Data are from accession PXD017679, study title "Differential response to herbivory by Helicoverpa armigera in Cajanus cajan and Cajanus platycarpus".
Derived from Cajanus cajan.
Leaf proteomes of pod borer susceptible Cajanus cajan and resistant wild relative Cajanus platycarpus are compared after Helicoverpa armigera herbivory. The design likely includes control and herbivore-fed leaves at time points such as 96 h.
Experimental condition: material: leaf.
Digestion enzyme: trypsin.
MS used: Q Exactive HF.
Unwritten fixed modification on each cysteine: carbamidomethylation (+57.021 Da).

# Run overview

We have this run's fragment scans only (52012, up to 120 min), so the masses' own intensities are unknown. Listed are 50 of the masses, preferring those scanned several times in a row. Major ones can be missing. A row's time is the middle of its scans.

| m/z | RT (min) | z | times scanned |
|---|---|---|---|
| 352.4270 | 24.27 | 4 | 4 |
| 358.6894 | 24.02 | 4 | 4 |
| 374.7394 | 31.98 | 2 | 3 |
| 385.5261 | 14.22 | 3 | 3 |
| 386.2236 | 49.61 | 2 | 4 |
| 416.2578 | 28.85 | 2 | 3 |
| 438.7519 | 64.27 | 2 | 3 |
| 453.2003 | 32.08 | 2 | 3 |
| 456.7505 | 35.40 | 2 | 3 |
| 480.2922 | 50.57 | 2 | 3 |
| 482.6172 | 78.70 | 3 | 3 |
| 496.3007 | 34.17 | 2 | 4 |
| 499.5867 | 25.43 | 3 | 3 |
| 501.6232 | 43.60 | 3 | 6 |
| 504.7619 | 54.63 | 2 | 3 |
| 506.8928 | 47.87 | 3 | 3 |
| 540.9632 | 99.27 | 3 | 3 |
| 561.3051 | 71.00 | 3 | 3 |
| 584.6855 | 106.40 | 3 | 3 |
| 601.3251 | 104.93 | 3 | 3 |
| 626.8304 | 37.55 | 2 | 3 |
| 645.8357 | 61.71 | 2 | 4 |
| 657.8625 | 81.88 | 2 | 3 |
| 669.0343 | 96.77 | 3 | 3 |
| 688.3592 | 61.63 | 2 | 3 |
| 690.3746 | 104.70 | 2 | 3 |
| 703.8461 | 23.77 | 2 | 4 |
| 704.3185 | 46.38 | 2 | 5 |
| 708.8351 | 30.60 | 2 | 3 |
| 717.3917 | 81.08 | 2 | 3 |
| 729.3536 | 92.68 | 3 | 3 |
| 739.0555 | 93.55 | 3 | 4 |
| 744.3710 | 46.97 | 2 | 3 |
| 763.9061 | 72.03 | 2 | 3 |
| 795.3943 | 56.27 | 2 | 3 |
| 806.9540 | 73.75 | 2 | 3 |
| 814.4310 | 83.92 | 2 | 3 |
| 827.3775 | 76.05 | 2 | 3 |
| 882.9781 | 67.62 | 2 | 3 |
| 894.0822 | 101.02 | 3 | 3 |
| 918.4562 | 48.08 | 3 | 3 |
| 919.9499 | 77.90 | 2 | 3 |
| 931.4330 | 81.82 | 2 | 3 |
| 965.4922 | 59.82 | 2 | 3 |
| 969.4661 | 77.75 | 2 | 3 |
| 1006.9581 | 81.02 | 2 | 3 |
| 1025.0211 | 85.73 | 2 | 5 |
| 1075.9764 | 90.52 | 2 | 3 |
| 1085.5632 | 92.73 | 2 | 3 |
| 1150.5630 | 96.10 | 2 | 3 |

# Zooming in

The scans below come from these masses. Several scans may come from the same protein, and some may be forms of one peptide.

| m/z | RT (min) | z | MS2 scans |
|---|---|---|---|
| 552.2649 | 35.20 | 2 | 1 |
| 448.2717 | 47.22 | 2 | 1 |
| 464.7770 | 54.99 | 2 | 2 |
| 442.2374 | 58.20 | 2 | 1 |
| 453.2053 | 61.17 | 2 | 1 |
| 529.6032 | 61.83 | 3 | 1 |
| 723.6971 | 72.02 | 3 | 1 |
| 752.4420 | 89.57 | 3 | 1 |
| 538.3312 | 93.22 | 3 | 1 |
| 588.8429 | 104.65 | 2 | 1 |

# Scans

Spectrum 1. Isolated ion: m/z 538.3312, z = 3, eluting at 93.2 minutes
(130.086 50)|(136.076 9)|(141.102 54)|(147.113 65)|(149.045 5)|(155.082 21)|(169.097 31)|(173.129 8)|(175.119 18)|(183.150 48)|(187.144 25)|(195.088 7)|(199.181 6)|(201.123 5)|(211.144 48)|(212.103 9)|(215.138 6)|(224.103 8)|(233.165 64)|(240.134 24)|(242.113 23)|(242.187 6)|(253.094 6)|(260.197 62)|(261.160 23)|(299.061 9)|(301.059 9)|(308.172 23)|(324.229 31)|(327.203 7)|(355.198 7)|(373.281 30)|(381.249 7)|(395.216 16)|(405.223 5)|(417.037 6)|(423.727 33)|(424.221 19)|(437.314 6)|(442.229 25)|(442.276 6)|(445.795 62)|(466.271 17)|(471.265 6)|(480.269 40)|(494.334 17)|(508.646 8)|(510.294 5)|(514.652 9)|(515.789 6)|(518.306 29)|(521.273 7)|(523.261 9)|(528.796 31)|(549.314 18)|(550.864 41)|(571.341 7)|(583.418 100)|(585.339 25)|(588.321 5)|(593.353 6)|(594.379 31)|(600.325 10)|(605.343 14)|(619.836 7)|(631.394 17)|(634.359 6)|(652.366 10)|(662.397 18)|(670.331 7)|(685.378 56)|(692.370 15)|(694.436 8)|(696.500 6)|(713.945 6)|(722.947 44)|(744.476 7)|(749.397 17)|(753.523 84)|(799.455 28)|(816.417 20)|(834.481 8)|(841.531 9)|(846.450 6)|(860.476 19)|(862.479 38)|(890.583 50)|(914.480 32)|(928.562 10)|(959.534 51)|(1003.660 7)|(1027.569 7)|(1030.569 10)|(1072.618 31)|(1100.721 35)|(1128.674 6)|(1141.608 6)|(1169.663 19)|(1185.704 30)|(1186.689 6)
Peptide call: APGSLSPLHGIPILLK
Conf.: confident
From: Amidase C869.01 family (KK1_025110, A0A151SDL2)
Interpreted peaks: 130.09 -> y(1)-NH3; 141.10 -> a(2); 147.11 -> y(1); 169.10 -> b(2); 187.14 -> y(3)^2; 224.10 -> internal PGS-H2O; 242.11 -> internal PGS; 242.19 -> y(2)-H2O; 260.20 -> y(2); 308.17 -> internal LHG; 324.23 -> internal IPI; 355.20 -> internal PGSL; 373.28 -> y(3); 381.25 -> internal GIPI; 405.22 -> internal PLHG; 437.31 -> internal IPIL; 442.23 -> internal PGSLS; 445.80 -> y(8)^2; 514.65 -> y(15)^3; 515.79 -> b(11)^2; 518.31 -> internal PLHGI; 550.86 -> y(10)^2; 583.42 -> y(5); 594.38 -> y(11)^2; 694.44 -> y(13)^2; 696.50 -> y(6); 713.95 -> y(14)-H2O^2; 722.95 -> y(14)^2; 753.52 -> y(7); 890.58 -> y(8); 1003.66 -> y(9); 1030.57 -> b(11); 1100.72 -> y(10)

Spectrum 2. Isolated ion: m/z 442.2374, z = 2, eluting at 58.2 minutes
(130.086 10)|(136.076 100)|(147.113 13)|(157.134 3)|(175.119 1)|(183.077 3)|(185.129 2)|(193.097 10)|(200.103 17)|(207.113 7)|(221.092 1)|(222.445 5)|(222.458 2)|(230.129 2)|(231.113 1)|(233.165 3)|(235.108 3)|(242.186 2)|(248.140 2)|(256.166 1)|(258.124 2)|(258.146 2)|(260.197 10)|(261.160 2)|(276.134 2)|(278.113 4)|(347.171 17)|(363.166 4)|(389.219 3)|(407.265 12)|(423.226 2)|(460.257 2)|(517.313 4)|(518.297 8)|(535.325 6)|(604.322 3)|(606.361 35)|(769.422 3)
Peptide call: GGYAQFLK
Conf.: confident
From: Amidase C869.01 family (KK1_025110, A0A151SDL2)
Interpreted peaks: 130.09 -> y(1)-NH3; 136.08 -> immonium Y; 147.11 -> y(1); 193.10 -> internal GY-CO; 200.10 -> internal AQ; 207.11 -> internal YA-CO; 221.09 -> internal GY; 233.17 -> internal FL-CO; 235.11 -> internal YA; 242.19 -> y(2)-H2O; 248.14 -> internal QF-CO; 260.20 -> y(2); 261.16 -> internal FL; 276.13 -> internal QF; 278.11 -> b(3); 347.17 -> internal AQF; 363.17 -> internal YAQ; 389.22 -> internal QFL; 407.27 -> y(3); 460.26 -> internal AQFL; 517.31 -> y(4)-H2O; 518.30 -> y(4)-NH3; 535.33 -> y(4); 606.36 -> y(5); 769.42 -> y(6)

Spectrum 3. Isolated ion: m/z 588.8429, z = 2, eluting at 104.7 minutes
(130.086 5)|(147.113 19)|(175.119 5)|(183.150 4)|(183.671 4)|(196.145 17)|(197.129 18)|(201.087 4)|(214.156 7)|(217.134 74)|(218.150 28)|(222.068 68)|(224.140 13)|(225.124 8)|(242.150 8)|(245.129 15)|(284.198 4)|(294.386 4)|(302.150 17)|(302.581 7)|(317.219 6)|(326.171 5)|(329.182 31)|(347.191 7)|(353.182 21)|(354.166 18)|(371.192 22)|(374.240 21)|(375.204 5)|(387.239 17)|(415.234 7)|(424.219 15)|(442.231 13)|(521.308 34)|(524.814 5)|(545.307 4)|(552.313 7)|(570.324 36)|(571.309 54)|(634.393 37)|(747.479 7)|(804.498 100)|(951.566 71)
Peptide call: GAPFGIIFGGLK
Conf.: confident
From: Amidase C869.01 family (KK1_025110, A0A151SDL2)
Interpreted peaks: 130.09 -> y(1)-NH3; 147.11 -> y(1); 284.20 -> internal GII; 302.15 -> internal PFG; 317.22 -> y(3); 374.24 -> y(4); 375.20 -> internal IFGG; 415.23 -> internal PFGI; 521.31 -> y(5); 524.81 -> y(10)^2; 634.39 -> y(6); 747.48 -> y(7); 804.50 -> y(8); 951.57 -> y(9)

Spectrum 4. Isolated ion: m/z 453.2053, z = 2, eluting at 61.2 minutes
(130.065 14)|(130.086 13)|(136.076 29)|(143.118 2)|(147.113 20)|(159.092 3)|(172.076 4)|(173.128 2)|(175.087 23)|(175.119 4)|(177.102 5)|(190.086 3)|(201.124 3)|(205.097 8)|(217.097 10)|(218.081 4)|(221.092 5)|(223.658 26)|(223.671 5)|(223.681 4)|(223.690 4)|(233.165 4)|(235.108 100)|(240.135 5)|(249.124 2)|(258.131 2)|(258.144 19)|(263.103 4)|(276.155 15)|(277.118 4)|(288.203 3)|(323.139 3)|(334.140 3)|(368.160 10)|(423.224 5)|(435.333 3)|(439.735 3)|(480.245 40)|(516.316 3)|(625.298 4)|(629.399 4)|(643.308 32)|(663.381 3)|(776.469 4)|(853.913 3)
Peptide call: DFYGFEK
Conf.: probable
From: Amidase C869.01 family (KK1_025110, A0A151SDL2)
Interpreted peaks: 130.09 -> y(1)-NH3; 136.08 -> immonium Y; 147.11 -> y(1); 177.10 -> internal GF-CO; 205.10 -> internal GF; 221.09 -> internal YG; 235.11 -> a(2); 249.12 -> internal FE-CO; 258.14 -> y(2)-H2O; 263.10 -> b(2); 276.16 -> y(2); 277.12 -> internal FE; 334.14 -> internal GFE; 368.16 -> internal FYG; 423.22 -> y(3); 480.25 -> y(4); 625.30 -> y(5)-H2O; 643.31 -> y(5)

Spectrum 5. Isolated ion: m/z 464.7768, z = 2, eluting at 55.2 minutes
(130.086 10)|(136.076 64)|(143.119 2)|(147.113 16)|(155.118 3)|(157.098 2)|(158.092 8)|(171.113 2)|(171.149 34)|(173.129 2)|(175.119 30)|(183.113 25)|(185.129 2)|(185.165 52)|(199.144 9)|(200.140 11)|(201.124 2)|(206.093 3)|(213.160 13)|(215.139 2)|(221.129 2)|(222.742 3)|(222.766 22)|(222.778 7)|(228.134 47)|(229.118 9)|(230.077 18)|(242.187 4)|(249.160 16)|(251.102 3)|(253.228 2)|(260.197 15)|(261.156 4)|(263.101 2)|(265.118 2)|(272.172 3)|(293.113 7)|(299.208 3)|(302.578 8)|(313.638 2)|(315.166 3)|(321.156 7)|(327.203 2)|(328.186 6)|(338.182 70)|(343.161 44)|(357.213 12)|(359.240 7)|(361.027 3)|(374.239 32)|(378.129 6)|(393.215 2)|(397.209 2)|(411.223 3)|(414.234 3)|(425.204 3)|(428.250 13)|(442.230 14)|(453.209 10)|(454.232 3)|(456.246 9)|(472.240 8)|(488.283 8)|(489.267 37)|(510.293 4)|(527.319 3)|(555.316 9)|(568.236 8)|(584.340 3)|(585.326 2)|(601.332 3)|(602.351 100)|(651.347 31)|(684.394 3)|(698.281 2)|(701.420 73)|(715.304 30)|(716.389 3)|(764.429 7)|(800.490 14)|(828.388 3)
Peptide call: GAVVLDNLK
Conf.: confident
From: Amidase C869.01 family (KK1_025110, A0A151SDL2)
Interpreted peaks: 130.09 -> y(1)-NH3; 143.12 -> internal AV-CO; 147.11 -> y(1); 171.11 -> internal AV; 171.15 -> internal VV-CO; 199.14 -> internal VV; 200.14 -> a(3); 201.12 -> internal LD-CO; 228.13 -> b(3); 229.12 -> internal LD; 230.08 -> internal DN; 242.19 -> y(2)-H2O; 260.20 -> y(2); 299.21 -> a(4); 327.20 -> b(4); 328.19 -> internal VLD; 343.16 -> internal LDN; 357.21 -> y(3)-NH3; 374.24 -> y(3); 442.23 -> internal VLDN; 456.25 -> internal LDNL; 472.24 -> y(4)-NH3; 489.27 -> y(4); 527.32 -> a(6); 555.32 -> b(6); 584.34 -> y(5)-H2O; 585.33 -> y(5)-NH3; 602.35 -> y(5); 651.35 -> b(7)-H2O; 684.39 -> y(6)-NH3; 701.42 -> y(6); 764.43 -> b(8)-H2O; 800.49 -> y(7)
Further peaks fit a co-eluting peptide: VIFDDYR (2+), giving 175.12 -> y(1); 213.16 -> b(2); 338.18 -> y(2); 453.21 -> y(3); 568.24 -> y(4); 715.30 -> y(5); 828.39 -> y(6)

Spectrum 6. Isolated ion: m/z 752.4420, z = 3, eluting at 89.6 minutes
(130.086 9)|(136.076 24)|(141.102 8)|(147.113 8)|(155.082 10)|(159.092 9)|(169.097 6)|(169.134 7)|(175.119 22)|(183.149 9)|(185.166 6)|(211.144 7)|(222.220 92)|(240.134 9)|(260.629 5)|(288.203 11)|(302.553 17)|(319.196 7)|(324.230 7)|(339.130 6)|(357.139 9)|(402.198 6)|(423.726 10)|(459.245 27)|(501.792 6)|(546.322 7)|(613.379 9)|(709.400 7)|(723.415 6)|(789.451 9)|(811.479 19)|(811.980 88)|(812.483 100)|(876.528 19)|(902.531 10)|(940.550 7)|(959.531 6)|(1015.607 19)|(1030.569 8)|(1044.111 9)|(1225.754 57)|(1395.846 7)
Compared with scan 1, the neutral mass is about 642.33 Da heavier. Shared peaks include scan 1's b(2), b(11) and y(1). Shifted by that mass, divided by the ion's charge: scan 1's y(2) to 902.53 (y(8) here), y(3) to 1015.61 (y(9) here), y(5) to 1225.75 (y(11) here), y(7) to 1395.85 (y(13) here), y(14)^2 to 1044.11 (y(20)^2 here).
Peptide call: APGSLSPLHGIPILLKDNIATK
Conf.: confident
From: Amidase C869.01 family (KK1_025110, A0A151SDL2)
Interpreted peaks: 130.09 -> y(1)-NH3; 141.10 -> a(2); 147.11 -> y(1); 169.10 -> b(2); 319.20 -> y(3); 324.23 -> internal IPI; 459.25 -> b(10)^2; 546.32 -> y(5); 613.38 -> y(11)^2; 723.42 -> b(8); 789.45 -> y(7); 902.53 -> y(8); 1015.61 -> y(9); 1030.57 -> b(11); 1044.11 -> y(20)^2; 1225.75 -> y(11); 1395.85 -> y(13)

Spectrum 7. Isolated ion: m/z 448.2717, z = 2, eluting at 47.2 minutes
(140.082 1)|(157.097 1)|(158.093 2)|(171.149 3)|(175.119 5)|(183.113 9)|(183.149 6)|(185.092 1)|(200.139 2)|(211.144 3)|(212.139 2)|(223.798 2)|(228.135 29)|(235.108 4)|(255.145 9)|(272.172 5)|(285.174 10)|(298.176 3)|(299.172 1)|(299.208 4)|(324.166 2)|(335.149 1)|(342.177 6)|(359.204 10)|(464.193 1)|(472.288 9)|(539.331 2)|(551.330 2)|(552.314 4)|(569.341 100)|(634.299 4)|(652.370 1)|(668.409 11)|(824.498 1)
Peptide call: AGVVPISPR
Conf.: confident
From: Amidase C869.01 family (KK1_025110, A0A151SDL2)
Interpreted peaks: 157.10 -> internal GV; 158.09 -> y(1)-NH3; 175.12 -> y(1); 183.15 -> internal PI-CO; 185.09 -> internal SP; 200.14 -> a(3); 211.14 -> internal PI; 228.14 -> b(3); 255.15 -> y(2)-NH3; 272.17 -> y(2); 285.17 -> y(5)^2; 298.18 -> internal PIS; 342.18 -> y(3)-NH3; 359.20 -> y(3); 472.29 -> y(4); 551.33 -> y(5)-H2O; 552.31 -> y(5)-NH3; 569.34 -> y(5); 668.41 -> y(6); 824.50 -> y(8)

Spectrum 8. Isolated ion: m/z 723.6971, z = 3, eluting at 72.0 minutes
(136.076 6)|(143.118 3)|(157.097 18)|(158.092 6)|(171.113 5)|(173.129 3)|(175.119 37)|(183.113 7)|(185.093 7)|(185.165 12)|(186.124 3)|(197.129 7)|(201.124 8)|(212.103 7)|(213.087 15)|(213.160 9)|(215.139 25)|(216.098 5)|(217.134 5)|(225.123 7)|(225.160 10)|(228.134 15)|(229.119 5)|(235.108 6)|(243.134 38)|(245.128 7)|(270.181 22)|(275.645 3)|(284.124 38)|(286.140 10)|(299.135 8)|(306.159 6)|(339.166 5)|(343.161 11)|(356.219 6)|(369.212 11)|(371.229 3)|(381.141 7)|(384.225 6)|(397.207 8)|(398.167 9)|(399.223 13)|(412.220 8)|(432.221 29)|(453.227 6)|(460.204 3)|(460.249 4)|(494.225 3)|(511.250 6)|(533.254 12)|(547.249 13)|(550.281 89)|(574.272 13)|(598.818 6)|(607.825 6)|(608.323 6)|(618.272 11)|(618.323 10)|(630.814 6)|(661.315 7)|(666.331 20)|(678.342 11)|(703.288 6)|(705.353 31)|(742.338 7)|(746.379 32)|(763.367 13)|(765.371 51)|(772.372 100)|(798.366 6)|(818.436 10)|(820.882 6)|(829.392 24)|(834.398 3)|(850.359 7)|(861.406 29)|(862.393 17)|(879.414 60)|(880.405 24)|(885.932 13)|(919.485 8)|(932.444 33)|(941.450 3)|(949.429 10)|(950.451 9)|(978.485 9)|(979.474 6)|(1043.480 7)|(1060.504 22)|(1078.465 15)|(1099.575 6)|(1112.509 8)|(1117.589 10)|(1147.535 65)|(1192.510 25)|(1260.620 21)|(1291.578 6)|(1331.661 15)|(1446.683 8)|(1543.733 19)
Peptide call: GVLELNPDALSQADKADQER
Conf.: confident
From: Amidase C869.01 family (KK1_025110, A0A151SDL2)
Interpreted peaks: 157.10 -> b(2); 158.09 -> y(1)-NH3; 173.13 -> internal LS-CO; 175.12 -> y(1); 183.11 -> internal LS-H2O; 185.09 -> internal PD-CO; 185.17 -> internal VL-CO; 201.12 -> internal LS; 212.10 -> internal NP; 213.09 -> internal PD; 213.16 -> internal VL; 215.14 -> internal LE-CO; 216.10 -> internal SQ; 225.12 -> internal LE-H2O; 228.13 -> internal LN; 243.13 -> internal LE; 270.18 -> b(3); 284.12 -> internal PDA; 356.22 -> internal LEL; 371.23 -> a(4); 397.21 -> internal PDAL; 398.17 -> internal NPDA; 399.22 -> b(4); 432.22 -> y(3); 547.25 -> y(4); 574.27 -> y(10)^2; 630.81 -> y(11)^2; 666.33 -> y(12)^2; 746.38 -> y(6); 763.37 -> y(14)-H2O^2; 772.37 -> y(14)^2; 820.88 -> y(15)-NH3^2; 829.39 -> y(15)^2; 861.41 -> y(7); 885.93 -> y(16)^2; 932.44 -> y(8); 941.45 -> y(17)-H2O^2; 950.45 -> y(17)^2; 1043.48 -> y(9)-NH3; 1060.50 -> y(9); 1147.54 -> y(10); 1260.62 -> y(11); 1331.66 -> y(12); 1446.68 -> y(13); 1543.73 -> y(14)

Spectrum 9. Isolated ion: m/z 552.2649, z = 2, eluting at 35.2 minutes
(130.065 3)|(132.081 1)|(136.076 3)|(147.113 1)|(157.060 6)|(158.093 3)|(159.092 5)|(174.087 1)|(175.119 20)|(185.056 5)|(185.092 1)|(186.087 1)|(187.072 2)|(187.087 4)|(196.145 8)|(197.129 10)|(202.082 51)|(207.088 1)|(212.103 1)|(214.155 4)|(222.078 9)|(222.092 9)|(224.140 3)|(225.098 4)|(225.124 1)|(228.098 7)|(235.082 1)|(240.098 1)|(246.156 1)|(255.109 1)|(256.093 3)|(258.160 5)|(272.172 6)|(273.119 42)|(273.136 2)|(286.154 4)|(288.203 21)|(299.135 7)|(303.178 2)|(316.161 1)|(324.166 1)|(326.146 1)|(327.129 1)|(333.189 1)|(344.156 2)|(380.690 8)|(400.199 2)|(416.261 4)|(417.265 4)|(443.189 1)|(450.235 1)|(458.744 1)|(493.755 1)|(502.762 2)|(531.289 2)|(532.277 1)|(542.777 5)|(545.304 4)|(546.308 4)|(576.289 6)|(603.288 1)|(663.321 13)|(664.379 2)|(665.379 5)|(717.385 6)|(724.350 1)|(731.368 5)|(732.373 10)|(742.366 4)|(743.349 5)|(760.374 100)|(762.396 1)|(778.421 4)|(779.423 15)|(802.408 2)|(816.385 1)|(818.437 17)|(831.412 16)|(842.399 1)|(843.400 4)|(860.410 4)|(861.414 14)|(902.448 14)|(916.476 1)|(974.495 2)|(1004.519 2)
Peptide call: SNAAPSGWSAR
Conf.: confident
From: Amidase C869.01 family (KK1_025110, A0A151SDL2)
Interpreted peaks: 158.09 -> y(1)-NH3; 159.09 -> immonium W; 174.09 -> a(2); 175.12 -> y(1); 185.06 -> b(2)-NH3; 185.09 -> internal PS; 186.09 -> internal NA; 202.08 -> b(2); 246.16 -> y(2); 255.11 -> b(3)-H2O; 256.09 -> b(3)-NH3; 273.12 -> b(3); 316.16 -> y(3)-NH3; 326.15 -> b(4)-H2O; 327.13 -> b(4)-NH3; 333.19 -> y(3); 344.16 -> b(4); 380.69 -> y(7)^2; 576.29 -> y(5); 663.32 -> y(6); 742.37 -> y(7)-H2O; 743.35 -> y(7)-NH3; 760.37 -> y(7); 831.41 -> y(8); 902.45 -> y(9)

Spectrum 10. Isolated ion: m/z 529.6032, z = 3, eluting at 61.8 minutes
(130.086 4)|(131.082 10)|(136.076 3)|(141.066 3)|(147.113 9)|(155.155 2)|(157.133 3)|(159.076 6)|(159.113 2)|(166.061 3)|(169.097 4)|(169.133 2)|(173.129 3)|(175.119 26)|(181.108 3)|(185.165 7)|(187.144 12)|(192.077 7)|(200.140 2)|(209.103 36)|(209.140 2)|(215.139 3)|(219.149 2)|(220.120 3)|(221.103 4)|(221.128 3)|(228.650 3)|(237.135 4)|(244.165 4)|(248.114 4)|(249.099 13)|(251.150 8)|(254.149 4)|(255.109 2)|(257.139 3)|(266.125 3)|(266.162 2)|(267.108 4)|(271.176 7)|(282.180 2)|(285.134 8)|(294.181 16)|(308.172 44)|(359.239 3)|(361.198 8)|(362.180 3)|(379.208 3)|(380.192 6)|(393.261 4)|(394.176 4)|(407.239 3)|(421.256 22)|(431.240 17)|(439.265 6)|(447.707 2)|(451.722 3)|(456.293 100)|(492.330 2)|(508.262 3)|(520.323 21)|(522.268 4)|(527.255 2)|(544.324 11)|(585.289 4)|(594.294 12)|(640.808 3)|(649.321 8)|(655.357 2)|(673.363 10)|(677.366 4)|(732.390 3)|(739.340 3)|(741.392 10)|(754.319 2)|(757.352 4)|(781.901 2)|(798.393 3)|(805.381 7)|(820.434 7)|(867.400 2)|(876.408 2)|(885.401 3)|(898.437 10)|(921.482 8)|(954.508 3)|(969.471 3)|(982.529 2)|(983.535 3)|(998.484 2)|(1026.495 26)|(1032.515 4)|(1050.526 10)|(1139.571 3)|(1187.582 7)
Peptide call: GTLQHETFELHFK
Conf.: confident
From: Amidase C869.01 family (KK1_025110, A0A151SDL2)
Interpreted peaks: 130.09 -> y(1)-NH3; 131.08 -> a(2); 141.07 -> b(2)-H2O; 147.11 -> y(1); 159.08 -> b(2); 244.17 -> a(3); 254.15 -> b(3)-H2O; 294.18 -> y(2); 362.18 -> internal ELH-H2O; 379.21 -> internal LQH; 380.19 -> internal ELH; 431.24 -> y(3); 544.32 -> y(4); 585.29 -> y(9)-H2O^2; 594.29 -> y(9)^2; 649.32 -> y(10)-H2O^2; 655.36 -> y(5)-H2O; 673.36 -> y(5); 820.43 -> y(6); 921.48 -> y(7); 1032.52 -> y(8)-H2O; 1050.53 -> y(8); 1187.58 -> y(9)
Further peaks fit a co-eluting peptide: AHVIVIGATNRPNSIDPALR (4+), giving 175.12 -> y(1); 209.10 -> b(2); 308.17 -> b(3); 359.24 -> y(3); 421.26 -> b(4); 456.29 -> y(4); 520.32 -> b(5); 982.53 -> y(9)

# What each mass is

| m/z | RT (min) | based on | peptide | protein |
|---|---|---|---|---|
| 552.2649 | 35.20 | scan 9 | SNAAPSGWSAR | Amidase C869.01 family (A0A151SDL2) |
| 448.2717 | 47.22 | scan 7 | AGVVPISPR | Amidase C869.01 family (A0A151SDL2) |
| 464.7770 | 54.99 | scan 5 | GAVVLDNLK | Amidase C869.01 family (A0A151SDL2) |
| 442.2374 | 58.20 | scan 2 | GGYAQFLK | Amidase C869.01 family (A0A151SDL2) |
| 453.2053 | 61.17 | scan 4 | DFYGFEK | Amidase C869.01 family (A0A151SDL2) |
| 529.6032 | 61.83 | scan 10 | GTLQHETFELHFK | Amidase C869.01 family (A0A151SDL2) |
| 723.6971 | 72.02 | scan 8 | GVLELNPDALSQADKADQER | Amidase C869.01 family (A0A151SDL2) |
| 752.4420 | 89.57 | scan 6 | APGSLSPLHGIPILLKDNIATK | Amidase C869.01 family (A0A151SDL2) |
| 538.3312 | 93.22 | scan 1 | APGSLSPLHGIPILLK | Amidase C869.01 family (A0A151SDL2) |
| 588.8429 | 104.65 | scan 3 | GAPFGIIFGGLK | Amidase C869.01 family (A0A151SDL2) |

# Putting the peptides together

- Scans 1, 2, 3, 4, 5, 6, 7, 8, 9 and 10: 10 peptides of Amidase C869.01 family (KK1_025110, A0A151SDL2). These scans cover residues 74-93, 97-118, 166-176, 239-247, 288-295, 309-328, 334-342 and 473-484 of its 514 residues.